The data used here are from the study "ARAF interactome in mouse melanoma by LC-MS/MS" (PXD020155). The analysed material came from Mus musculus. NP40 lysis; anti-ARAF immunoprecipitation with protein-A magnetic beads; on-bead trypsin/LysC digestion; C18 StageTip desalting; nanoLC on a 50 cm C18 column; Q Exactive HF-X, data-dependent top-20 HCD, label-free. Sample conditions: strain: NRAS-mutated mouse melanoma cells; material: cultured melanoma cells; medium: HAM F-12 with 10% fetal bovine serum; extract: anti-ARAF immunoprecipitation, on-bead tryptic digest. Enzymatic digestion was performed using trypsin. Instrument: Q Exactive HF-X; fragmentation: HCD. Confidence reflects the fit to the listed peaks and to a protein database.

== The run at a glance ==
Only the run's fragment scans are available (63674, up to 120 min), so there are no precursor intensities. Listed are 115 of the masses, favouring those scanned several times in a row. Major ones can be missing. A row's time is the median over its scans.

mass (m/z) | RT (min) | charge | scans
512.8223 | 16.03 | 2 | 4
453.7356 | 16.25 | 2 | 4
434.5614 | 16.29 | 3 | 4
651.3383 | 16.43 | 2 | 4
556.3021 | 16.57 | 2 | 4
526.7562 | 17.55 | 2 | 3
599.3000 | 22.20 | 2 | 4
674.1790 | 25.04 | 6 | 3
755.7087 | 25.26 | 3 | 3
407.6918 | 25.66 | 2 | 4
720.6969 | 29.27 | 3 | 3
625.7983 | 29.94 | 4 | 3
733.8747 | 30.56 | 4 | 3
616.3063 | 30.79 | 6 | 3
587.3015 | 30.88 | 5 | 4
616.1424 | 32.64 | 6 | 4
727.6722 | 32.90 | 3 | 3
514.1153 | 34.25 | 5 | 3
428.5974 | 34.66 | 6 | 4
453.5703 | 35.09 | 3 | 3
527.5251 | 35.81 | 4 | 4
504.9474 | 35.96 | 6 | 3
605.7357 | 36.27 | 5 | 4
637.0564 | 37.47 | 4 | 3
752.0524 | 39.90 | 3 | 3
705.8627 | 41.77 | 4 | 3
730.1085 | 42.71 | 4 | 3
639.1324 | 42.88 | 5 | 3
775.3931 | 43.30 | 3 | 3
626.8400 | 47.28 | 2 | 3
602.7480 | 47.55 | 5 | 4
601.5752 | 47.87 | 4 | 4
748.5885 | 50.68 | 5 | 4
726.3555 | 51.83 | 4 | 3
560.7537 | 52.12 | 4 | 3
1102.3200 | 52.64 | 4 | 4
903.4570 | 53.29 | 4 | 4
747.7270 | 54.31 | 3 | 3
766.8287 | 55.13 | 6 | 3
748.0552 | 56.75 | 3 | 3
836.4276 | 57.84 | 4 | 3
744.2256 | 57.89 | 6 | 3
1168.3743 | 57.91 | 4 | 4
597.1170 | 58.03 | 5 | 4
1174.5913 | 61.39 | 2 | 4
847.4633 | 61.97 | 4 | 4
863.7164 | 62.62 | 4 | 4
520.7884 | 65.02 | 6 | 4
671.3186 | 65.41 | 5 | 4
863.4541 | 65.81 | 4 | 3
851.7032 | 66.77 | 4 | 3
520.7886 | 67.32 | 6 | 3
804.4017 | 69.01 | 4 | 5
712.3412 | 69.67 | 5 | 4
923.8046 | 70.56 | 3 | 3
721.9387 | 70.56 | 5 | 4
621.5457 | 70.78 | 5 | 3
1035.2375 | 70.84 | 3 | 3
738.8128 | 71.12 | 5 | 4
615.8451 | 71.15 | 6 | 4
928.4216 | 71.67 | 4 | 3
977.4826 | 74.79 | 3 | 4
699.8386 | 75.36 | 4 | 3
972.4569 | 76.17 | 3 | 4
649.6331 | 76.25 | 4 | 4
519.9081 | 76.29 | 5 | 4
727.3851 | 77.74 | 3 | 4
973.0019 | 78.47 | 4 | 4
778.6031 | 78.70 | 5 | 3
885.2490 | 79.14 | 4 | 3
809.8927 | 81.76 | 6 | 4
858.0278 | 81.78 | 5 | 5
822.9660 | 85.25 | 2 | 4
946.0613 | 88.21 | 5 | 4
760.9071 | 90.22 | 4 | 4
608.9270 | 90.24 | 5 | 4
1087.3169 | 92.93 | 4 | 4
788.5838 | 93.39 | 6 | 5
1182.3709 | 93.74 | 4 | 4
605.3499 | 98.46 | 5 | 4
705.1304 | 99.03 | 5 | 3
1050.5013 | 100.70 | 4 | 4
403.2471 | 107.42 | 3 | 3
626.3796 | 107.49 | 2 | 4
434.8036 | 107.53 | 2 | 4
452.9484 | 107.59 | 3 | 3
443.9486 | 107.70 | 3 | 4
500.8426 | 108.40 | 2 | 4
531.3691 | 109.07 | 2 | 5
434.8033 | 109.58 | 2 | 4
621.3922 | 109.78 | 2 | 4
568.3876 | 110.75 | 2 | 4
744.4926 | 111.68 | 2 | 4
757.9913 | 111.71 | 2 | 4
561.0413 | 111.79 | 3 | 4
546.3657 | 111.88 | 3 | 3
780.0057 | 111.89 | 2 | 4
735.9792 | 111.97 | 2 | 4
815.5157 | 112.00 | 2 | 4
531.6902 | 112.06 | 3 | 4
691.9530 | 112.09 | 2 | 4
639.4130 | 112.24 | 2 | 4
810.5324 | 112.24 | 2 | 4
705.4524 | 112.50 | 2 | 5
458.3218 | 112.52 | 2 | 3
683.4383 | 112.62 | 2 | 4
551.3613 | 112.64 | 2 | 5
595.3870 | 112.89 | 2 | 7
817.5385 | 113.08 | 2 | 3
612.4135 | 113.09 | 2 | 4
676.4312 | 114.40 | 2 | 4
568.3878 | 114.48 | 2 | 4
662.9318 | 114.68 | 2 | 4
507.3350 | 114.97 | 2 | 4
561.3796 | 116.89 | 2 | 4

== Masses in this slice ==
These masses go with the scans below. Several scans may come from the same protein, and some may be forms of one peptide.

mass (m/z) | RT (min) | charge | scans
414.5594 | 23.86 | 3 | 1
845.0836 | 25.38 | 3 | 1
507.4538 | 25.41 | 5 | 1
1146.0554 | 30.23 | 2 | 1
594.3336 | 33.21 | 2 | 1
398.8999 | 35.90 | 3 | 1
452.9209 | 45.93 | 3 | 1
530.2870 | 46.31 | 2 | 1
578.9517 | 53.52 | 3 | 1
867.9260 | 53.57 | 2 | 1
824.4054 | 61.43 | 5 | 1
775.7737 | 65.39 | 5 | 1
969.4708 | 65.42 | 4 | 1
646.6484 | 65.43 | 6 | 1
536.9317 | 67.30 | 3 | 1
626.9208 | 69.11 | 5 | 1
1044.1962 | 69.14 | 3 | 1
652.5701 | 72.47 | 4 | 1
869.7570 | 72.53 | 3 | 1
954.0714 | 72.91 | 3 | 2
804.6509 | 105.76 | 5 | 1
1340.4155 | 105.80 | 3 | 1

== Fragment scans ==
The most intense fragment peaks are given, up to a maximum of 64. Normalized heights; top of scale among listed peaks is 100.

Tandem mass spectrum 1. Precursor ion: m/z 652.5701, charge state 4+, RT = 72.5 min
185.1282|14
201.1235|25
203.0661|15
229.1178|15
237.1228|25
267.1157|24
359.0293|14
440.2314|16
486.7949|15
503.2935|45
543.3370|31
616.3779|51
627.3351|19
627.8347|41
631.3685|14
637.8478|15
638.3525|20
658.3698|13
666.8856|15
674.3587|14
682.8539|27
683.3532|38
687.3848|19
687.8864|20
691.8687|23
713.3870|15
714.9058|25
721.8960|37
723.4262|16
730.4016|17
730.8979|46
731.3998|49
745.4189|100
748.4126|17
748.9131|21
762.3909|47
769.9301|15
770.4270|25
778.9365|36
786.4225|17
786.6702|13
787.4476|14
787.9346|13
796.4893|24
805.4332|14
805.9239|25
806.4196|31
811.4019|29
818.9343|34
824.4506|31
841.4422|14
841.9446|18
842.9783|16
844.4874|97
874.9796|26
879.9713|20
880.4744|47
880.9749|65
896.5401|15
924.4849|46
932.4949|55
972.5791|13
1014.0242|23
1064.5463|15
Identified fragments:
631.3685  y10++
666.8856  y11++ +A
723.4262  y12++ +L
824.4506  y14++ +SD
874.9796  y15++ +T
932.4949  y16++ +D
1014.0242  y17++ +Y
1064.5463  y18++ +T
203.0661  b2+ +SD
658.3698  y11-NH3++
714.9058  y12-NH3++
Peptide call: SDGGYTYDTSDLAAIKQRLFEEK (90%)
Protein: Arginine--tRNA ligase, cytoplasmic (Rars1, Q9D0I9)

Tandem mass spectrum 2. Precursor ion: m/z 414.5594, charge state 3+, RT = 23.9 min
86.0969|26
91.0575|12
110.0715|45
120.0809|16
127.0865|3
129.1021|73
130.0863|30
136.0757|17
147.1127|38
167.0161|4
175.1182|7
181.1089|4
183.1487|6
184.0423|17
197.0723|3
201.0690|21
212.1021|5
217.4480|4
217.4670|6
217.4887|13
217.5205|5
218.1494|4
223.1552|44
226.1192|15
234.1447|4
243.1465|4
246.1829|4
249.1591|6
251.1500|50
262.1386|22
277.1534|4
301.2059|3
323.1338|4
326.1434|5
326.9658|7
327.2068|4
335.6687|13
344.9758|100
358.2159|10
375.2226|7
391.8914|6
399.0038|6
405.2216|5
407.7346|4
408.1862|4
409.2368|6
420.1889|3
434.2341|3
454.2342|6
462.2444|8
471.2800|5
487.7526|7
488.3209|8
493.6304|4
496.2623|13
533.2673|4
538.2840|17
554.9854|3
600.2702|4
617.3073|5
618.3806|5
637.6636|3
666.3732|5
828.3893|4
Identified fragments:
147.1127  y1+ +K
262.1386  y2+ +D
375.2226  y3+ +I
538.2840  y4+ +Y
666.3732  y5+ +K
496.2623  y8++ +PNN
251.1500  b2+ +HL
462.2444  b4+ +PN
129.1021  y1-H2O+
130.0863  y1-NH3+
487.7526  y8-NH3++
223.1552  a2+
212.1021  PN internal
243.1465  NK internal
249.1591  YI-CO internal
277.1534  YI internal
326.1434  PNN internal
86.0969  imm. L/I
110.0715  imm. H
136.0757  imm. Y
Peptide call: HLPNNKYIDK (99%)
Protein: Arginine--tRNA ligase, cytoplasmic (Rars1, Q9D0I9)

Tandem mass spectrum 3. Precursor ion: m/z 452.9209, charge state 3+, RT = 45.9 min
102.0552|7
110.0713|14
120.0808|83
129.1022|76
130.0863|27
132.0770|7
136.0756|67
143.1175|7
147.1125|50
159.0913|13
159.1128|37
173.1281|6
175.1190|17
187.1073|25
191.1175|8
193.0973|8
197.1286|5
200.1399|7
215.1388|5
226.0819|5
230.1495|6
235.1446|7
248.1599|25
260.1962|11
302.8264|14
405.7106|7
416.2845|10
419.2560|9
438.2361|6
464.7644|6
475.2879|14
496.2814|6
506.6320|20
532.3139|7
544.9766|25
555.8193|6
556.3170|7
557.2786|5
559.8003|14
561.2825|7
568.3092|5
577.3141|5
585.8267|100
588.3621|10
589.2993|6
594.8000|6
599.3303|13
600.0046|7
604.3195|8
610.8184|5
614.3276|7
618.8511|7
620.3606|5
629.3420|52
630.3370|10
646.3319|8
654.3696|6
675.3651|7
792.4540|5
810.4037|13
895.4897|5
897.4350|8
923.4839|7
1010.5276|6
Identified fragments:
147.1125  y1+ +K
248.1599  y2+ +T
475.2879  y4+ +NI
675.3651  y6+ +AE
585.8267  y10++
629.3420  y11++ +S
187.1073  b2+ +VS
129.1022  y1-H2O+
130.0863  y1-NH3+
230.1495  y2-H2O+
577.3141  y10-NH3++
159.1128  a2+
102.0552  imm. E
Peptide call: VSPREIAENITK (99%)
Protein: Arginine--tRNA ligase, cytoplasmic (Rars1, Q9D0I9)

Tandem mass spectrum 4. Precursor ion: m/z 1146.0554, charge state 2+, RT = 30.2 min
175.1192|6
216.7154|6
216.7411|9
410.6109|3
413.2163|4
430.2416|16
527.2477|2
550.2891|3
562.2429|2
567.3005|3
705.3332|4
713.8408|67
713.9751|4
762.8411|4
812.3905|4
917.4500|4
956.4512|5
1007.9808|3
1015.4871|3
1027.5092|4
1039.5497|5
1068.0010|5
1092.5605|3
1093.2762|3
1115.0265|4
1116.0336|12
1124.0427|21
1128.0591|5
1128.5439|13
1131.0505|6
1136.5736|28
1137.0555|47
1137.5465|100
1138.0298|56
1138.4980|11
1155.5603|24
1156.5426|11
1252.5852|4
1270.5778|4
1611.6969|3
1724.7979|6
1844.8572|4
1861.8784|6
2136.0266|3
Identified fragments:
175.1192  y1+ +R
430.2416  y4+ +PAS
567.3005  y5+ +H
812.3905  y8+ +STG
956.4512  y10+ +GS
1027.5092  y11+ +A
1155.5603  y12+ +Q
1270.5778  y13+ +D
713.8408  y14++ +R
1007.9808  y20++
550.2891  b5+
1136.5736  b10+
1724.7979  b17+
1861.8784  b18+ +H
1015.4871  b20++ +PA
413.2163  y4-NH3+
1252.5852  y13-H2O+
705.3332  y14-NH3++
762.8411  y15-NH3++
1611.6969  y16-NH3+
1844.8572  b18-NH3+
1137.0555  precursor-H2O++
1137.5465  precursor-NH3++
Peptide call: IYTTALSDRDQAGSSTGHPASR (99%)
Protein: E3 ubiquitin-protein ligase MYCBP2 (Mycbp2, Q7TPH6)

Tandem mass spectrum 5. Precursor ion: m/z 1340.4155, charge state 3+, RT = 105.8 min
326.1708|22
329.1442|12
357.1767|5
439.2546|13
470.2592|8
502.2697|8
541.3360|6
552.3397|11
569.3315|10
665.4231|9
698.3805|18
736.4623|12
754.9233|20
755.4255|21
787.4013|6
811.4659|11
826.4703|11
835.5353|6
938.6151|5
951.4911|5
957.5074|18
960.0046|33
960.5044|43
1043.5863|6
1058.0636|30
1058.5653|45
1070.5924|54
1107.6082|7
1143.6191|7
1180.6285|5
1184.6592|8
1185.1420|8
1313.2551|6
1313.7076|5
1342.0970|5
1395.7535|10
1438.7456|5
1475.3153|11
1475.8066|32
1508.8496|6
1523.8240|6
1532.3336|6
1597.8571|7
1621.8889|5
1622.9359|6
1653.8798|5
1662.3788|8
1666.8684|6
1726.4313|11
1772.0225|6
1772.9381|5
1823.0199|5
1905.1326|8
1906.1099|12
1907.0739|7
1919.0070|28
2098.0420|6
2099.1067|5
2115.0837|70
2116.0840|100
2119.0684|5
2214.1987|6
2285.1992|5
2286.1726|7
Identified fragments:
1043.5863  y8+
1180.6285  y9+ +H
1438.7456  y11+ +EE
1919.0070  y16+
960.0046  y16++
2115.0837  y18+ +PV
1058.0636  y18++
2214.1987  y19+ +V
1107.6082  y19++
2285.1992  y20+ +A
1475.3153  y26++
470.2592  b5+
569.3315  b6+ +V
826.4703  b8+ +KE
957.5074  b9+ +M
1070.5924  b10+ +I
1395.7535  b13+ +PLD
698.3805  b13++
1508.8496  b14+ +L
754.9233  b14++
811.4659  b15++ +L
1905.1326  b18+ +LAV
951.4911  y16-NH3++
541.3360  a6+
326.1708  PLD internal
357.1767  NIE internal
439.2546  IPLD internal
502.2697  KEMI internal
552.3397  PLDLL internal
665.4231  PLDLLL internal
755.4255  b14++ 13C
960.5044  y16++ 13C
1058.5653  y18++ 13C
1475.8066  y26++ 13C
2116.0840  y18+ 13C
Peptide call: GILDAVKEMIPLDLLLAVPVPGVNIEEHLQLRQEEK (90%)
Protein: E3 ubiquitin-protein ligase MYCBP2 (Mycbp2, Q7TPH6)

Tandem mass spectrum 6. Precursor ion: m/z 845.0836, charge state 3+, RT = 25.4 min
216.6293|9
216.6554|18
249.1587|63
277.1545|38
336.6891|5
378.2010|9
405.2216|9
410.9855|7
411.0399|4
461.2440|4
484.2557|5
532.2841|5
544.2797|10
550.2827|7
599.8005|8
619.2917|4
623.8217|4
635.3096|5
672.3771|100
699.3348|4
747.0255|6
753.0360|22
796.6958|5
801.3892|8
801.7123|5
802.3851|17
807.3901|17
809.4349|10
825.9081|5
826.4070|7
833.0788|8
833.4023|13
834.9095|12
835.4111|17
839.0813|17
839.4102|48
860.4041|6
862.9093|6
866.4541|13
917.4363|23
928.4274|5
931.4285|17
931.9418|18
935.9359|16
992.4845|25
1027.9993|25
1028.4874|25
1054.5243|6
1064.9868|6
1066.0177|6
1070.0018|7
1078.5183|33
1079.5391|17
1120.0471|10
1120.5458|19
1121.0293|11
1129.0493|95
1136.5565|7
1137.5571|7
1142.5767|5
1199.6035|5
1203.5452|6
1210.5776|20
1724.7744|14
Against scan 4, this peptide measures about 242.13 Da heavier. Shared peaks include scan 4's b5+, b10+ and b17+. Shifted by that mass, divided by the ion's charge: scan 4's y4+ to 672.3771 (y6+ here), y5+ to 809.4349 (y7+ here), y8+ to 1054.5243 (y10+ here), y14++ to 834.9095 (y16++ here), y20++ to 1129.0493 (y22++ here).
Identified fragments:
672.3771  y6+
336.6891  y6++
809.4349  y7+ +H
405.2216  y7++
866.4541  y8+ +G
484.2557  y9++ +T
1054.5243  y10+ +S
599.8005  y12++ +GS
635.3096  y13++ +A
699.3348  y14++ +Q
834.9095  y16++ +RD
935.9359  y18++ +SD
992.4845  y19++ +L
1027.9993  y20++ +A
1078.5183  y21++ +T
1129.0493  y22++ +T
753.0360  y22+++
1210.5776  y23++ +Y
807.3901  y23+++
277.1545  b2+ +IY
378.2010  b3+ +T
550.2827  b5+ +TA
1136.5565  b10+
1724.7744  b17+
862.9093  b17++
931.4285  b18++ +H
825.9081  y16-H2O++
826.4070  y16-NH3++
1070.0018  y21-NH3++
1120.0471  y22-H2O++
1120.5458  y22-NH3++
461.2440  b4-H2O+
532.2841  b5-H2O+
249.1587  a2+
839.0813  precursor-H2O+++
839.4102  precursor-NH3+++
835.4111  y16++ 13C
1137.5571  b10+ 13C
Peptide call: IYTTALSDRDQAGSSTGHPASRNK (99%)
Protein: E3 ubiquitin-protein ligase MYCBP2 (Mycbp2, Q7TPH6)

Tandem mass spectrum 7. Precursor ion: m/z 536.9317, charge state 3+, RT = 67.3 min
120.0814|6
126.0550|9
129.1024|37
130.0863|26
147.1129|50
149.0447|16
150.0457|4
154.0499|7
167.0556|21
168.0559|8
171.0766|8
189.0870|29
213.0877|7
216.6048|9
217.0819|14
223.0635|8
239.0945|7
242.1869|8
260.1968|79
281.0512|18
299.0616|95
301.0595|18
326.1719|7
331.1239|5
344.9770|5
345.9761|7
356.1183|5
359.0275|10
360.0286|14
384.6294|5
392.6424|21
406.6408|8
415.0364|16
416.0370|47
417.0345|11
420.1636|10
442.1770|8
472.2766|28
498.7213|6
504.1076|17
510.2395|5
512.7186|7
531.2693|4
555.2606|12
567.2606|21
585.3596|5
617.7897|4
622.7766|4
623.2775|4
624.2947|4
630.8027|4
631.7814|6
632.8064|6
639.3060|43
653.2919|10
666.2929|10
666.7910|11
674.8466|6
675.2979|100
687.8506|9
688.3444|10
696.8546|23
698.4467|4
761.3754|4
Identified fragments:
147.1129  y1+ +K
260.1968  y2+ +I
472.2766  y4+ +PD
585.3596  y5+ +I
698.4467  y6+ +I
696.8546  y12++
761.3754  y13++ +E
217.0819  b2+ +SE
331.1239  b3+ +N
129.1024  y1-H2O+
130.0863  y1-NH3+
242.1869  y2-H2O+
687.8506  y12-H2O++
688.3444  y12-NH3++
189.0870  a2+
326.1719  IPD internal
Peptide call: SENVENTVIIPDIK, carrying a calcium ion in place of two protons (+37.947 Da) at an undetermined site (90%)
Protein: E3 ubiquitin-protein ligase MYCBP2 (Mycbp2, Q7TPH6)

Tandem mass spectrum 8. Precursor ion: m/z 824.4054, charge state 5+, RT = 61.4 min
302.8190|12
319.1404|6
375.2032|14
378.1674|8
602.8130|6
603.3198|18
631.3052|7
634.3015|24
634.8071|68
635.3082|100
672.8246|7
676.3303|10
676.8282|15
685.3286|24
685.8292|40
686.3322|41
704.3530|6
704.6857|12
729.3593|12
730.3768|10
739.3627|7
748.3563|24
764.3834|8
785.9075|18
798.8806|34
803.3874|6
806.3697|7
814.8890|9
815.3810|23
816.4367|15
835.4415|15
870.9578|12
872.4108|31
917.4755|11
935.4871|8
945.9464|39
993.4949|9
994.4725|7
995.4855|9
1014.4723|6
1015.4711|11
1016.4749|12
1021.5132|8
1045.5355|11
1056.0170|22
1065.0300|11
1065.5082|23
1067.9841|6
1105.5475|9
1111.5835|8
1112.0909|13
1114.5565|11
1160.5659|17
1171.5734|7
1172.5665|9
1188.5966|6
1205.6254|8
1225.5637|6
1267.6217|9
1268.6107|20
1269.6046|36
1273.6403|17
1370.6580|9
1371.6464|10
Identified fragments:
764.3834  y7+
676.3303  y13++
748.3563  y15++ +GS
798.8806  y16++ +T
872.4108  y17++ +F
945.9464  y18++ +F
995.4855  y19++ +V
672.8246  b13++
729.3593  b14++ +L
785.9075  b15++ +L
835.4415  b16++ +V
870.9578  b17++ +A
935.4871  b18++ +E
1021.5132  b20++ +DG
1065.0300  b21++ +S
1114.5565  b22++ +V
1056.0170  b21-H2O++
1105.5475  b22-H2O++
676.8282  y13++ 13C
Peptide call: IVHFSVGHDGSHALLVAEDGSVFFTGSASKGEDGESTKSR (90%)
Protein: E3 ubiquitin-protein ligase MYCBP2 (Mycbp2, Q7TPH6)

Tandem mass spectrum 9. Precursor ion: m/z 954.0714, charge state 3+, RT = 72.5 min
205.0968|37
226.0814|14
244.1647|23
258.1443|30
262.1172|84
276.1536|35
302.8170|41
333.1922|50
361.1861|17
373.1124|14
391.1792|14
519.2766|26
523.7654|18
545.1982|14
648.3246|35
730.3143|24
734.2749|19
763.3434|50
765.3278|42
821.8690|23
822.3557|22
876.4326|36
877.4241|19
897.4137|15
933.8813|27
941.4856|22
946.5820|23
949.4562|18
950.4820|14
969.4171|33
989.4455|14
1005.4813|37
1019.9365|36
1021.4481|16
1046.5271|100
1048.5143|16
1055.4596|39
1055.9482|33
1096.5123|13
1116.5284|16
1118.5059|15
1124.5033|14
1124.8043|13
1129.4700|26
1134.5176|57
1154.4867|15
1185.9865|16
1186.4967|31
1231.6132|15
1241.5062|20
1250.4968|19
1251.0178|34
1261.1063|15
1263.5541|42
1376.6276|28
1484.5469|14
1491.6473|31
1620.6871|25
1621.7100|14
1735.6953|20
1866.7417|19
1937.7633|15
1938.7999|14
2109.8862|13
Identified fragments:
276.1536  y2+ +EK
391.1792  y3+ +D
519.2766  y4+ +K
648.3246  y5+ +E
763.3434  y6+ +D
876.4326  y7+ +L
1005.4813  y8+ +E
1134.5176  y9+ +E
1263.5541  y10+ +E
1376.6276  y11+ +L
1491.6473  y12+ +D
1620.6871  y13+ +E
933.8813  y15++ +MD
969.4171  y16++ +A
1019.9365  y17++ +T
2109.8862  y18+ +A
1055.4596  y18++
1185.9865  y20++ +NM[+15.9949]
1250.4968  y21++ +E
205.0968  b2+ +GF
262.1172  b3+ +G
361.1861  b4+ +V
822.3557  b8+
1484.5469  b14+
258.1443  y2-H2O+
1241.5062  y21-H2O++
734.2749  b7-NH3+
333.1922  a4+
1186.4967  y20++ 13C
Peptide call: GFGVENM[+15.9949]ATAMDEDLEEELDEKDEK (99%)
Protein: E3 ubiquitin-protein ligase MYCBP2 (Mycbp2, Q7TPH6)

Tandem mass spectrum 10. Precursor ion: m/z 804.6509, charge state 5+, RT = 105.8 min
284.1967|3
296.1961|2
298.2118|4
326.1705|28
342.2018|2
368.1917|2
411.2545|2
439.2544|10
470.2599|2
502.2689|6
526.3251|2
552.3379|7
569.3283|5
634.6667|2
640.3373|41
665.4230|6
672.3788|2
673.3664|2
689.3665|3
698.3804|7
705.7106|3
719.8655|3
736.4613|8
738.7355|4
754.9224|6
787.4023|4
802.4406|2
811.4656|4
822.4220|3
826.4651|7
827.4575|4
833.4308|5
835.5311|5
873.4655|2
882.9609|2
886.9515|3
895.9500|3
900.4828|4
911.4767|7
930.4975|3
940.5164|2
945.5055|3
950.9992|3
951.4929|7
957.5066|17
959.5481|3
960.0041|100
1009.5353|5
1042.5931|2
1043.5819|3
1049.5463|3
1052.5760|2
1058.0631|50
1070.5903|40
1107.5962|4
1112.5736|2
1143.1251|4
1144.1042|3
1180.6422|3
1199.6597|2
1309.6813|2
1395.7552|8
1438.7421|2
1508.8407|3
The same neutral mass as scan 5, at another charge and at about the same time. Shared peaks include that scan's b14+, b14++, b15++, y8+, y9+, y16++, y18++ and y19++.
Identified fragments:
802.4406  y6+
930.4975  y7+ +Q
1043.5819  y8+ +L
1180.6422  y9+ +H
1309.6813  y10+ +E
719.8655  y11++ +E
833.4308  y13++ +NI
882.9609  y14++ +V
911.4767  y15++ +G
960.0041  y16++ +P
640.3373  y16+++
1009.5353  y17++ +V
673.3664  y17+++
1058.0631  y18++ +P
705.7106  y18+++
1107.5962  y19++ +V
738.7355  y19+++
1143.1251  y20++ +A
1199.6597  y21++ +L
284.1967  b3+ +GIL
470.2599  b5+ +DA
569.3283  b6+ +V
826.4651  b8+ +KE
957.5066  b9+ +M
1070.5903  b10+ +I
1395.7552  b13+ +PLD
698.3804  b13++
1508.8407  b14+ +L
754.9224  b14++
811.4656  b15++ +L
950.9992  y16-H2O++
951.4929  y16-NH3++
1049.5463  y18-NH3++
1052.5760  b10-H2O+
1042.5931  a10+
296.1961  VPV internal
298.2118  LLA internal
326.1705  PLD internal
342.2018  ILD internal
368.1917  PGVN internal
439.2544  IPLD internal
502.2689  KEMI internal
552.3379  PLDLL internal
665.4230  PLDLLL internal
Peptide call: GILDAVKEMIPLDLLLAVPVPGVNIEEHLQLRQEEK (99%)
Protein: E3 ubiquitin-protein ligase MYCBP2 (Mycbp2, Q7TPH6)

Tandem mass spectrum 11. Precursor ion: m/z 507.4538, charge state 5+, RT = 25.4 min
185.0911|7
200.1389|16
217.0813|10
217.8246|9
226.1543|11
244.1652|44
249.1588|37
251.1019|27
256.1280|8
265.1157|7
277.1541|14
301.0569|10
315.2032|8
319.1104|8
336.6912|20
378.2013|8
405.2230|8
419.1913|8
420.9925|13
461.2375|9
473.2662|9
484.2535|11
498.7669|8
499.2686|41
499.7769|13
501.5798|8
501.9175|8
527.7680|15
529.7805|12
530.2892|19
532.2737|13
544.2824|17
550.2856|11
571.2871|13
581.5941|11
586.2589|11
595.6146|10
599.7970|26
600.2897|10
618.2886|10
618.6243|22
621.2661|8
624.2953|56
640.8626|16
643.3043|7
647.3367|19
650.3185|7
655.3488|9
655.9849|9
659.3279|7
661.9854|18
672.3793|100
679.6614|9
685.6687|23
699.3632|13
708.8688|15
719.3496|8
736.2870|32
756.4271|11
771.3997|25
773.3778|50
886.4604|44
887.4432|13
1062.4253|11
Same neutral mass as scan 6, in a different charge state and at about the same time. Shared peaks include scan 6's b2+, b3+, b5+, y6+, y6++, y7++, y9++ and y12++.
Identified fragments:
672.3793  y6+
336.6912  y6++
405.2230  y7++ +H
484.2535  y9++ +TG
527.7680  y10++ +S
571.2871  y11++ +S
599.7970  y12++ +G
624.2953  y18+++
661.9854  y19+++ +L
685.6687  y20+++ +A
719.3496  y21+++ +T
277.1541  b2+ +IY
378.2013  b3+ +T
550.2856  b5+ +TA
655.3488  y6-NH3+
461.2375  b4-H2O+
532.2737  b5-H2O+
659.3279  b12-H2O++
249.1588  a2+
256.1280  PAS internal
Peptide call: IYTTALSDRDQAGSSTGHPASRNK (90%)
Protein: E3 ubiquitin-protein ligase MYCBP2 (Mycbp2, Q7TPH6)
Further peaks fit a co-eluting peptide: KLNESQAPK (2+), giving y2+ 244.1652, y3+ 315.2032, y5+ 530.2892, b7+ 771.3997, y7+ 773.3778, y8+ 886.4604

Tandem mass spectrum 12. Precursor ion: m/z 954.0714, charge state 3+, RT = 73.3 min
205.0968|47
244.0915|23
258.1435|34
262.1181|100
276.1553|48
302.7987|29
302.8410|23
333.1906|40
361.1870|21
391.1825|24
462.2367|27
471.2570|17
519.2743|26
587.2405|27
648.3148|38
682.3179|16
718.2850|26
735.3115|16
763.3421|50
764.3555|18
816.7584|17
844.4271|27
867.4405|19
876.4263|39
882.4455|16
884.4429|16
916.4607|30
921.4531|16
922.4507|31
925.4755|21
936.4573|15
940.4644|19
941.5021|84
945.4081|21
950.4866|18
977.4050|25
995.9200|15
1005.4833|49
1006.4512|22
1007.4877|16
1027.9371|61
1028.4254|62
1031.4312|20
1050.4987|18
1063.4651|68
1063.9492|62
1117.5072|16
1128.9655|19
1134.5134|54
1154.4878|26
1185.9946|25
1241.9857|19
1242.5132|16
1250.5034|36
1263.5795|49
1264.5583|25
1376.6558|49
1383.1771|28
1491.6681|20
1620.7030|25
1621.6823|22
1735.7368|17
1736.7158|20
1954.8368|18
Same precursor as scan 9. A modification may sit on another residue here, which would move the fragments between the two sites. The peaks in common include scan 9's y8+, y9+, y10+, y11+, y12+, y13+, y20++ and y21++.
Identified fragments:
276.1553  y2+ +EK
391.1825  y3+ +D
519.2743  y4+ +K
648.3148  y5+ +E
763.3421  y6+ +D
876.4263  y7+ +L
1005.4833  y8+ +E
1134.5134  y9+ +E
1263.5795  y10+ +E
1376.6558  y11+ +L
1491.6681  y12+ +D
1620.7030  y13+ +E
1735.7368  y14+ +D
977.4050  y16++ +AM[+15.9949]
1027.9371  y17++ +T
1063.4651  y18++ +A
1128.9655  y19++ +M
1185.9946  y20++ +N
1250.5034  y21++ +E
205.0968  b2+ +GF
262.1181  b3+ +G
361.1870  b4+ +V
735.3115  b7+ +ENM
258.1435  y2-H2O+
1117.5072  y9-NH3+
945.4081  y16-CH4SO++
1241.9857  y21-NH3++
587.2405  b6-NH3+
718.2850  b7-NH3+
333.1906  a4+
244.0915  EN internal
Peptide call: GFGVENMATAM[+15.9949]DEDLEEELDEKDEK (99%)
Protein: E3 ubiquitin-protein ligase MYCBP2 (Mycbp2, Q7TPH6)

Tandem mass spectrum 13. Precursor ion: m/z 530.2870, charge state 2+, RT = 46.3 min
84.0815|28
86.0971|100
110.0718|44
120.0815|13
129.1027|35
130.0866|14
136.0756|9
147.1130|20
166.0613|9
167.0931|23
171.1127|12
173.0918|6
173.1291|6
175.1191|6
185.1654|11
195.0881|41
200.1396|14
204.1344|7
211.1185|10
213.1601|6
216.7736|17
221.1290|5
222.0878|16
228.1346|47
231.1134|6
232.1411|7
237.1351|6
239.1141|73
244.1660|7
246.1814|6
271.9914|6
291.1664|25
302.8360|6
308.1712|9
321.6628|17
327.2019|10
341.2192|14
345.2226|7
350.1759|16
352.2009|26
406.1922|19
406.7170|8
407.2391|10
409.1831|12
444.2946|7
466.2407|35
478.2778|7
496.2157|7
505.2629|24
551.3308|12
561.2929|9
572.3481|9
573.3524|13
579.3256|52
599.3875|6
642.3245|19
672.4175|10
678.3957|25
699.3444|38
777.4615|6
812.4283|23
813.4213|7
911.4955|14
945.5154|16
Identified fragments:
147.1130  y1+ +K
561.2929  y5+
173.0918  b2+ +AT
129.1027  y1-H2O+
130.0866  y1-NH3+
244.1660  a3+
84.0815  imm. K-NH3
86.0971  imm. L/I
Peptide call: ATVNLLGDEK (20%); alternatively GLGLDESGLAK (20%); alternatively other (60%)
More than one peptide fits the precursor and some of the fragments.
Protein: Receptor expression-enhancing protein (Reep5, G3X8R0), if the peptide is right

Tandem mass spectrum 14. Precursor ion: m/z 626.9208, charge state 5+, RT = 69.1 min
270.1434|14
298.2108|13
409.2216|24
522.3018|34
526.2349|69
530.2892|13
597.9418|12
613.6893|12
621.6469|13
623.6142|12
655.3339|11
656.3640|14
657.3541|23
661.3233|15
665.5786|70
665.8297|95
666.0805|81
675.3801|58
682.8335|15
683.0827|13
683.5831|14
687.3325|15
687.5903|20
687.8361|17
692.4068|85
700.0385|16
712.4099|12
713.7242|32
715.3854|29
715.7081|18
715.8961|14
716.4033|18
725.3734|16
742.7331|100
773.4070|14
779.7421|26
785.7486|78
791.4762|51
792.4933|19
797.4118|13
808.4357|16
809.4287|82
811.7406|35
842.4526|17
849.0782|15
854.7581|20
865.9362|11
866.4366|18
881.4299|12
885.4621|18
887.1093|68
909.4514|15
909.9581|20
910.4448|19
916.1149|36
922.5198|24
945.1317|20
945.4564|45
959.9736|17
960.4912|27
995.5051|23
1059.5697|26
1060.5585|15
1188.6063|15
Identified fragments:
409.2216  y3+ +FSR
522.3018  y4+ +I
692.4068  y6+ +GI
791.4762  y7+ +V
922.5198  y8+ +M
1059.5697  y9+ +H
530.2892  y9++
1188.6063  y10+ +E
808.4357  y14++
865.9362  y15++ +D
909.4514  y16++ +S
959.9736  y17++ +T
995.5051  y18++ +A
811.7406  y22+++
854.7581  y23+++ +E
887.1093  y24+++ +P
916.1149  y25+++ +S
945.1317  y26+++ +S
298.2108  b3+ +ALL
675.3801  y6-NH3+
866.4366  b9-H2O+
909.9581  y16++ 13C
Peptide call: ALLSSPEGEEKATSDADLKEHMVGIIFSR (99%)
Protein: a variant or close relative of E3 ubiquitin-protein ligase MYCBP2 (Mycbp2, Q7TPH6)

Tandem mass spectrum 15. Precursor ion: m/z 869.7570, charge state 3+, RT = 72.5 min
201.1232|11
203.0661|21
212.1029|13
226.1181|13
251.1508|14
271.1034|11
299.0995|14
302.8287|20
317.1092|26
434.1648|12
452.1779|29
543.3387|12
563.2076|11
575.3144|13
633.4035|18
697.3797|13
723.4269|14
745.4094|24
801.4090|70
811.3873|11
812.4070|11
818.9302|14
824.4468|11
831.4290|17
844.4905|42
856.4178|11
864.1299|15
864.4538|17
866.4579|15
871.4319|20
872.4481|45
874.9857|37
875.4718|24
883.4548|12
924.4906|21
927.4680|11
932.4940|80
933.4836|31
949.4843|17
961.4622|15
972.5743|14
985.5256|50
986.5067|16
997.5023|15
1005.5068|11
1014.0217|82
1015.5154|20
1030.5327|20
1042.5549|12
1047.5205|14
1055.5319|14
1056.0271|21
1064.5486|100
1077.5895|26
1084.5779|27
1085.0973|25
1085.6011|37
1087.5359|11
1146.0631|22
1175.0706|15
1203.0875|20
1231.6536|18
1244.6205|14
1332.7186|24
The same neutral mass as scan 1, in a different charge state and at about the same time. Shared peaks include scan 1's b2+, y12++, y14++, y15++, y16++, y17++ and y18++.
Identified fragments:
1077.5895  y8+
723.4269  y12++
824.4468  y14++ +SD
874.9857  y15++ +T
932.4940  y16++ +D
1014.0217  y17++ +Y
1064.5486  y18++ +T
1146.0631  y19++ +Y
1203.0875  y21++ +GG
203.0661  b2+ +SD
317.1092  b4+ +GG
866.4579  y15-NH3++
1005.5068  y17-NH3++
1055.5319  y18-H2O++
1056.0271  y18-NH3++
299.0995  b4-H2O+
563.2076  b6-H2O+
Peptide call: SDGGYTYDTSDLAAIKQRLFEEK (90%)
Protein: Arginine--tRNA ligase, cytoplasmic (Rars1, Q9D0I9)
Further peaks fit a co-eluting peptide: FMQTFVLAPEGSVANK (2+), giving y6+ 575.3144, y8+ 801.4090, y9+ 872.4481, y10+ 985.5256, y13+ 1332.7186

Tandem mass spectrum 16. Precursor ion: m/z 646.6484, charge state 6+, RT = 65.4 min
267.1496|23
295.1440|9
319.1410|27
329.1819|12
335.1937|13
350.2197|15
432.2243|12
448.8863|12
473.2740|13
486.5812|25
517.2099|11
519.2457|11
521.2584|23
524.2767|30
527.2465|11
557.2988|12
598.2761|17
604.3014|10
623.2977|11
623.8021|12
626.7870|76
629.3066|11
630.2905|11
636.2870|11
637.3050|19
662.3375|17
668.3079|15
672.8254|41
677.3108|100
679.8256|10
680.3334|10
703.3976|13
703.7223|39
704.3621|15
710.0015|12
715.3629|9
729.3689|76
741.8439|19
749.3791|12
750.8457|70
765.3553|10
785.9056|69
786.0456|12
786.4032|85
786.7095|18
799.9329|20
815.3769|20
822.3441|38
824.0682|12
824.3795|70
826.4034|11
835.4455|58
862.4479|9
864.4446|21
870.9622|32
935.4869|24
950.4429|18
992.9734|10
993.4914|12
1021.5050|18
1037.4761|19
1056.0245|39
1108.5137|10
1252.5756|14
Against scan 8, the neutral mass is about 243.14 Da lighter. The peaks in common include that scan's b13++, b14++, b15++, b16++, b17++, b18++ and b20++. Shifted by that mass, divided by the ion's charge: that scan's y15++ to 626.7870 (y13++ here), y16++ to 677.3108 (y14++ here), y17++ to 750.8457 (y15++ here), y18++ to 824.3795 (y16++ here).
Identified fragments:
335.1937  y3+ +STK
521.2584  y5+ +GE
636.2870  y6+ +D
822.3441  y8+ +GE
950.4429  y9+ +K
1037.4761  y10+ +S
519.2457  y10++
1108.5137  y11+ +A
598.2761  y12++ +S
1252.5756  y13+ +G
626.7870  y13++
677.3108  y14++ +T
750.8457  y15++ +F
824.3795  y16++ +F
350.2197  b3+ +IVH
637.3050  b12++
672.8254  b13++ +A
448.8863  b13+++
729.3689  b14++ +L
486.5812  b14+++
785.9056  b15++ +L
524.2767  b15+++
835.4455  b16++ +V
557.2988  b16+++
870.9622  b17++ +A
935.4869  b18++ +E
662.3375  b19+++ +D
1021.5050  b20++ +G
668.3079  y14-H2O++
741.8439  y15-H2O++
815.3769  y16-H2O++
1056.0245  b21-H2O++
267.1496  FF-CO internal
295.1440  FF internal
786.4032  b15++ 13C
Peptide call: IVHFSVGHDGSHALLVAEDGSVFFTGSASKGEDGESTK (99%)
Protein: E3 ubiquitin-protein ligase MYCBP2 (Mycbp2, Q7TPH6)

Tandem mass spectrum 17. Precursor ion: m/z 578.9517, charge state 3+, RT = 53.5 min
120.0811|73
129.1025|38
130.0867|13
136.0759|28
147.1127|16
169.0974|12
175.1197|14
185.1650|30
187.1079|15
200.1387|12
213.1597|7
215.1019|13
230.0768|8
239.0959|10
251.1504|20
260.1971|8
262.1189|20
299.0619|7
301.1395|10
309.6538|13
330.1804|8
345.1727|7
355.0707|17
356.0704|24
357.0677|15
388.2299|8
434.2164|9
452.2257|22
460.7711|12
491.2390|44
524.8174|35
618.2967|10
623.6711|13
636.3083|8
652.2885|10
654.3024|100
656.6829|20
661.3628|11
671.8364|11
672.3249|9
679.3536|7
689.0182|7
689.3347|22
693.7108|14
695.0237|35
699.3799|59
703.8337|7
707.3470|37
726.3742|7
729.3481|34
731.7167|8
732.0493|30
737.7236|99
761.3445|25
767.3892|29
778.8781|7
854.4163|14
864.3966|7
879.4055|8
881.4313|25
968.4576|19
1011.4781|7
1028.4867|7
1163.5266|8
Identified fragments:
175.1197  y1+ +R
388.2299  y3+ +NV
491.2390  y4+ +C
654.3024  y5+ +Y
767.3892  y6+ +I
881.4313  y7+ +N
251.1504  b2+ +LH
452.2257  b4+ +SN
636.3083  b6+ +PS
707.3470  b7+ +A
854.4163  b8+ +F
968.4576  b9+ +N
864.3966  y7-NH3+
1011.4781  y8-NH3+
434.2164  b4-H2O+
618.2967  b6-H2O+
309.6538  b6-H2O++
689.3347  b7-H2O+
345.1727  b7-H2O++
679.3536  a7+
262.1189  FN internal
120.0811  imm. F
136.0759  imm. Y
Peptide call: LHSNPSAFNIYCNVR (99%)
Protein: E3 ubiquitin-protein ligase MYCBP2 (Mycbp2, Q7TPH6)

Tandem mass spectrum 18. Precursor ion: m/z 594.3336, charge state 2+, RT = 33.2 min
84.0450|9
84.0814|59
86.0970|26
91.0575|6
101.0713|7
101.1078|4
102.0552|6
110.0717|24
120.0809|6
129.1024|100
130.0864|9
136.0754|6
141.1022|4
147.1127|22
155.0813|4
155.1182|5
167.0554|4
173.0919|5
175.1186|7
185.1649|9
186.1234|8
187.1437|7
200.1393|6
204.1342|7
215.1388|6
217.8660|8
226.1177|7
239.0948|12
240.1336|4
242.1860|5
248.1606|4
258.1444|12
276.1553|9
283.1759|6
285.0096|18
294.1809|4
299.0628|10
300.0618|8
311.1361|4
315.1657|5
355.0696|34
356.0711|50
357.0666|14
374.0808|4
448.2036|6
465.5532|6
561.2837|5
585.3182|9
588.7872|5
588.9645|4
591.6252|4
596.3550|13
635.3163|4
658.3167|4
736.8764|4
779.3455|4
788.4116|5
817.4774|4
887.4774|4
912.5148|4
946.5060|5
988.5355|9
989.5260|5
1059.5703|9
Identified fragments:
147.1127  y1+ +K
276.1553  y2+ +E
448.2036  y4+ +GD
561.2837  y5+ +L
788.4116  y7+ +NL
887.4774  y8+ +V
988.5355  y9+ +T
1059.5703  y10+ +A
200.1393  b2+ +KA
912.5148  b9+
129.1024  y1-H2O+
130.0864  y1-NH3+
258.1444  y2-H2O+
283.1759  b3-H2O+
101.1078  a1+
315.1657  TVN internal
84.0450  imm. E-H2O
84.0814  imm. K-NH3
86.0970  imm. L/I
102.0552  imm. E
Peptide call: KATVNLLGDEK (99%)
Protein: Receptor expression-enhancing protein (Reep5, G3X8R0)

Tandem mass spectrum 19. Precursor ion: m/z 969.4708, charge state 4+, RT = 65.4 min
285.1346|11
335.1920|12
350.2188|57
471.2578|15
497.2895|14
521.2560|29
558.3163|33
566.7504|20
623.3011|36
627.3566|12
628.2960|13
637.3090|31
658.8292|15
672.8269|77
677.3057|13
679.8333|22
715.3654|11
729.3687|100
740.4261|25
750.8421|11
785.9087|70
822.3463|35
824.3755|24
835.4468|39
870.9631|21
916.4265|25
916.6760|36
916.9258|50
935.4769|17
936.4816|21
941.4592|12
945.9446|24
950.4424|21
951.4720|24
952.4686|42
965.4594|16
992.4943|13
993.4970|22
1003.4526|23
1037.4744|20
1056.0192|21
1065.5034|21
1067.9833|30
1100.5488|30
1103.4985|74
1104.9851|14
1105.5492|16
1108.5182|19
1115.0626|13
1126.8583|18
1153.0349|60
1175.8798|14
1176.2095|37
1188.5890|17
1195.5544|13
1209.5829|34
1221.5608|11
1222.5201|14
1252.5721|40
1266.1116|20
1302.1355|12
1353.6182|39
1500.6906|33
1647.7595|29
The same neutral mass as scan 16, at another charge and at about the same time. Recurring here: scan 16's y8+, y9+, y10+, y11+, y13+, y14++, y15++ and y16++.
Identified fragments:
335.1920  y3+ +STK
521.2560  y5+ +GE
822.3463  y8+ +GED
950.4424  y9+ +K
1037.4744  y10+ +S
1108.5182  y11+ +A
1195.5544  y12+ +S
1252.5721  y13+ +G
1353.6182  y14+ +T
677.3057  y14++
1500.6906  y15+ +F
750.8421  y15++
1647.7595  y16+ +F
824.3755  y16++
945.9446  y19++ +GSV
1003.4526  y20++ +D
1067.9833  y21++ +E
1103.4985  y22++ +A
1153.0349  y23++ +V
1209.5829  y24++ +L
1266.1116  y25++ +L
1126.8583  y34+++
1175.8798  y35+++ +F
1221.5608  y36+++ +H
916.4265  y36++++
350.2188  b3+ +IVH
497.2895  b4+ +F
992.4943  b9+
637.3090  b12++ +GSH
672.8269  b13++ +A
729.3687  b14++ +L
785.9087  b15++ +L
835.4468  b16++ +V
870.9631  b17++ +A
935.4769  b18++ +E
628.2960  b12-H2O++
1056.0192  b21-H2O++
1105.5492  b22-H2O++
285.1346  HF internal
916.6760  y36++++ 13C
916.9258  y36++++ 13C2
1176.2095  y35+++ 13C
Peptide call: IVHFSVGHDGSHALLVAEDGSVFFTGSASKGEDGESTK (99%)
Protein: E3 ubiquitin-protein ligase MYCBP2 (Mycbp2, Q7TPH6)

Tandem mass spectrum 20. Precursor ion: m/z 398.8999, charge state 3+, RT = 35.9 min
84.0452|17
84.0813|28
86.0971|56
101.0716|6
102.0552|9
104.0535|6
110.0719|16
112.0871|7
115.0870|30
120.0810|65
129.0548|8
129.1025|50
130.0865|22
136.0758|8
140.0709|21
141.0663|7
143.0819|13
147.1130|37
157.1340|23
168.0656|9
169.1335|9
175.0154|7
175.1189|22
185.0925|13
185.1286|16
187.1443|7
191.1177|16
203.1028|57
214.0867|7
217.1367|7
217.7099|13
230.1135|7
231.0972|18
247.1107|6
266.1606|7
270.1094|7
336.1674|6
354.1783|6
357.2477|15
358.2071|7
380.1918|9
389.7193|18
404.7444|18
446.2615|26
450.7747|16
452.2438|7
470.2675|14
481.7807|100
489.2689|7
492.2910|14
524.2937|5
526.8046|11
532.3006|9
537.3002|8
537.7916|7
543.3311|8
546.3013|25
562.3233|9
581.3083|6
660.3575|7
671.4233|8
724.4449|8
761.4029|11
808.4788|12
Identified fragments:
147.1130  y1+ +K
357.2477  y3+ +PL
543.3311  y4+ +W
671.4233  y5+ +K
808.4788  y6+ +H
404.7444  y6++
470.2675  y7++ +M
526.8046  y8++ +L
562.3233  y9++ +A
143.0819  b2+ +AA
129.1025  y1-H2O+
130.0865  y1-NH3+
115.0870  a2+
84.0813  imm. K-NH3
86.0971  imm. L/I
104.0535  imm. M
110.0719  imm. H
Peptide call: AALMHKWPLK (99%)
Protein: E3 ubiquitin-protein ligase MYCBP2 (Mycbp2, Q7TPH6)

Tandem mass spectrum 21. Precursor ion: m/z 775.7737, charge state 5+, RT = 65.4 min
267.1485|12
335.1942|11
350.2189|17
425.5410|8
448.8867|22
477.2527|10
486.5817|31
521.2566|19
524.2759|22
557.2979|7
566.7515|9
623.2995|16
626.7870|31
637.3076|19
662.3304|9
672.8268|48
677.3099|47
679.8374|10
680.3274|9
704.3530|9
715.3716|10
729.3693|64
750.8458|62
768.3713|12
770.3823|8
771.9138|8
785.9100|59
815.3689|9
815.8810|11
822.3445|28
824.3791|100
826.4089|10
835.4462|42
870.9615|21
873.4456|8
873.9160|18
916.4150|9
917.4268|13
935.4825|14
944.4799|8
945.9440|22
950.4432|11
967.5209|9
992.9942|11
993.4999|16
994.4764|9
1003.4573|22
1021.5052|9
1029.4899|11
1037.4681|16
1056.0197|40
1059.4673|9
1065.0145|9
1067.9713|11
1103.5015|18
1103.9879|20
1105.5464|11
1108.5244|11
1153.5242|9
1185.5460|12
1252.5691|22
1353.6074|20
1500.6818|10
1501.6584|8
Same neutral mass as scan 16, in a different charge state and at about the same time. Shared peaks include that scan's y9+, y10+, y11+, y13+, y13++, y14++, y15++ and y16++.
Identified fragments:
335.1942  y3+ +STK
521.2566  y5+ +GE
822.3445  y8+ +GED
950.4432  y9+ +K
1037.4681  y10+ +S
1108.5244  y11+ +A
1252.5691  y13+ +GS
626.7870  y13++
1353.6074  y14+ +T
677.3099  y14++
1500.6818  y15+ +F
750.8458  y15++
824.3791  y16++ +F
873.9160  y17++ +V
917.4268  y18++ +S
945.9440  y19++ +G
1003.4573  y20++ +D
1067.9713  y21++ +E
1103.5015  y22++ +A
350.2189  b3+ +IVH
637.3076  b12++
672.8268  b13++ +A
448.8867  b13+++
729.3693  b14++ +L
486.5817  b14+++
785.9100  b15++ +L
524.2759  b15+++
835.4462  b16++ +V
557.2979  b16+++
870.9615  b17++ +A
935.4825  b18++ +E
992.9942  b19++ +D
662.3304  b19+++
1021.5052  b20++ +G
1065.0145  b21++ +S
815.3689  y16-H2O++
1059.4673  y21-NH3++
1056.0197  b21-H2O++
1105.5464  b22-H2O++
993.4999  b19++ 13C
Peptide call: IVHFSVGHDGSHALLVAEDGSVFFTGSASKGEDGESTK (99%)
Protein: E3 ubiquitin-protein ligase MYCBP2 (Mycbp2, Q7TPH6)

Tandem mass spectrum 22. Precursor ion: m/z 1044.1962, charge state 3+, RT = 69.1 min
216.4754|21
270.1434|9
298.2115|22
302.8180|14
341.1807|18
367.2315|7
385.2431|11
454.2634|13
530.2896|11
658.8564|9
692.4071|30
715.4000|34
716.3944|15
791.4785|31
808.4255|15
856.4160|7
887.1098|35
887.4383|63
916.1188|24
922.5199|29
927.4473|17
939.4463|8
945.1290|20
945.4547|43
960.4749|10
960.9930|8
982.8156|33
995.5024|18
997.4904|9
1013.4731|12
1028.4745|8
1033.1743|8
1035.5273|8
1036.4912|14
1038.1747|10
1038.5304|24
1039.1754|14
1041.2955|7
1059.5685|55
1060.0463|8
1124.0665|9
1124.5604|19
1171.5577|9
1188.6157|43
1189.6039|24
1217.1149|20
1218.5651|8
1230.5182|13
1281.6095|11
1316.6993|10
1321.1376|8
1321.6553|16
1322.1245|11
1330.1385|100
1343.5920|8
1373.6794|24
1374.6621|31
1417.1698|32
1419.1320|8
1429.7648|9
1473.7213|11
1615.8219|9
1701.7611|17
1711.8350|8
Same neutral mass as scan 14, at another charge and at about the same time. Recurring here: that scan's y6+, y7+, y8+, y9+, y9++, y10+, y14++ and y18++.
Identified fragments:
692.4071  y6+
791.4785  y7+ +V
922.5199  y8+ +M
1059.5685  y9+ +H
530.2896  y9++
1188.6157  y10+ +E
1316.6993  y11+ +K
658.8564  y11++
715.4000  y12++ +L
808.4255  y14++ +AD
995.5024  y18++
1124.0665  y20++ +EK
1217.1149  y22++ +GE
1281.6095  y23++ +E
1330.1385  y24++ +P
1373.6794  y25++ +S
1417.1698  y26++ +S
1473.7213  y27++ +L
982.8156  y27+++
298.2115  b3+ +ALL
385.2431  b4+ +S
1013.4731  b10+
1701.7611  b17+
1036.4912  b20++ +LKE
1321.1376  y24-H2O++
1321.6553  y24-NH3++
367.2315  b4-H2O+
454.2634  b5-H2O+
1124.5604  b11-NH3+
1038.1747  precursor-H2O+++
1038.5304  precursor-NH3+++
Peptide call: ALLSSPEGEEKATSDADLKEHMVGIIFSR (99%)
Protein: a variant or close relative of E3 ubiquitin-protein ligase MYCBP2 (Mycbp2, Q7TPH6)

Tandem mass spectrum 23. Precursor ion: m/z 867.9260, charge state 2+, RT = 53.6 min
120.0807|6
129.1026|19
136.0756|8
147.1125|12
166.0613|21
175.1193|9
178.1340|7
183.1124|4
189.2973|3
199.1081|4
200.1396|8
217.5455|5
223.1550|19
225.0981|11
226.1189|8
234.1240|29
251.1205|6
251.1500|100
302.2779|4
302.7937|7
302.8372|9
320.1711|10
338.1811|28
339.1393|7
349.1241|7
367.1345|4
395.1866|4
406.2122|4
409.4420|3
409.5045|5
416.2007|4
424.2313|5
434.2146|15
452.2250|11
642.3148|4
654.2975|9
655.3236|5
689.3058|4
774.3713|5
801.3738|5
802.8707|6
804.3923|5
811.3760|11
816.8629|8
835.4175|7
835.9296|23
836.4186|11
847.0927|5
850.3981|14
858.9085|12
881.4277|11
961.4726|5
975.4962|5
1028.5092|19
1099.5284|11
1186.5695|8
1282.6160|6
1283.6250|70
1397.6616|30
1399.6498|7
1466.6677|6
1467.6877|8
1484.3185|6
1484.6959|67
The same neutral mass as scan 17, in a different charge state and at about the same time. Shared peaks include scan 17's b2+, b4+, y1+, y5+ and y7+.
Identified fragments:
175.1193  y1+ +R
654.2975  y5+
881.4277  y7+ +NI
1028.5092  y8+ +F
1099.5284  y9+ +A
1186.5695  y10+ +S
1283.6250  y11+ +P
642.3148  y11++
1397.6616  y12+ +N
1484.6959  y13+ +S
811.3760  y14++ +H
251.1500  b2+ +LH
338.1811  b3+ +S
452.2250  b4+ +N
1466.6677  y13-H2O+
1467.6877  y13-NH3+
802.8707  y14-NH3++
320.1711  b3-H2O+
434.2146  b4-H2O+
836.4186  b8-H2O+
223.1550  a2+
424.2313  a4+
858.9085  precursor-H2O++
225.0981  HS internal
339.1393  HSN internal
120.0807  imm. F
136.0756  imm. Y
Peptide call: LHSNPSAFNIYCNVR (99%)
Protein: E3 ubiquitin-protein ligase MYCBP2 (Mycbp2, Q7TPH6)

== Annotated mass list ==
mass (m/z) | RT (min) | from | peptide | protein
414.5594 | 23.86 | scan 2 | HLPNNKYIDK | Rars1
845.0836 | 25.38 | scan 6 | IYTTALSDRDQAGSSTGHPASRNK | Mycbp2
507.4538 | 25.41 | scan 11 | IYTTALSDRDQAGSSTGHPASRNK | Mycbp2
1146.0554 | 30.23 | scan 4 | IYTTALSDRDQAGSSTGHPASR | Mycbp2
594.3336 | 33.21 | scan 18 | KATVNLLGDEK | Reep5
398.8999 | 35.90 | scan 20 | AALMHKWPLK | Mycbp2
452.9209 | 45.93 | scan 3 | VSPREIAENITK | Rars1
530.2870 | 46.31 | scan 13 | ATVNLLGDEK (only a guess) | Reep5, if the peptide is right
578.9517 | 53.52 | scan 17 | LHSNPSAFNIYCNVR | Mycbp2
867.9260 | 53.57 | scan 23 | LHSNPSAFNIYCNVR | Mycbp2
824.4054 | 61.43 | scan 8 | IVHFSVGHDGSHALLVAEDGSVFFTGSASKGEDGESTKSR | Mycbp2
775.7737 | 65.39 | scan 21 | IVHFSVGHDGSHALLVAEDGSVFFTGSASKGEDGESTK | Mycbp2
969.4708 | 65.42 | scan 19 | IVHFSVGHDGSHALLVAEDGSVFFTGSASKGEDGESTK | Mycbp2
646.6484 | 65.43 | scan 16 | IVHFSVGHDGSHALLVAEDGSVFFTGSASKGEDGESTK | Mycbp2
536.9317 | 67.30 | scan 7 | SENVENTVIIPDIK with a calcium ion in place of two protons (+37.947 Da) (unlocalised) | Mycbp2
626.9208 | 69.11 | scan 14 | ALLSSPEGEEKATSDADLKEHMVGIIFSR | a variant or close relative of Mycbp2
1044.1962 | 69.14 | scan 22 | ALLSSPEGEEKATSDADLKEHMVGIIFSR | a variant or close relative of Mycbp2
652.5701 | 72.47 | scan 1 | SDGGYTYDTSDLAAIKQRLFEEK | Rars1
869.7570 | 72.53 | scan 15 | SDGGYTYDTSDLAAIKQRLFEEK | Rars1
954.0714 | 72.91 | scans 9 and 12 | GFGVENMATAM[+15.9949]DEDLEEELDEKDEK | Mycbp2
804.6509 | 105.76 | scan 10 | GILDAVKEMIPLDLLLAVPVPGVNIEEHLQLRQEEK | Mycbp2
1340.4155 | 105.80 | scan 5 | GILDAVKEMIPLDLLLAVPVPGVNIEEHLQLRQEEK | Mycbp2

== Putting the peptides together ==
- Scans 1, 2, 3 and 15: 3 peptides of Arginine--tRNA ligase, cytoplasmic (Rars1, Q9D0I9). These scans cover residues 132-153 and 378-400 of its 660 residues.
- Scans 4, 5, 6, 7, 8, 9, 10, 11, 12, 14, 16, 17, 19, 20, 21, 22 and 23: 10 peptides of E3 ubiquitin-protein ligase MYCBP2 (Mycbp2, Q7TPH6) or of its close relatives.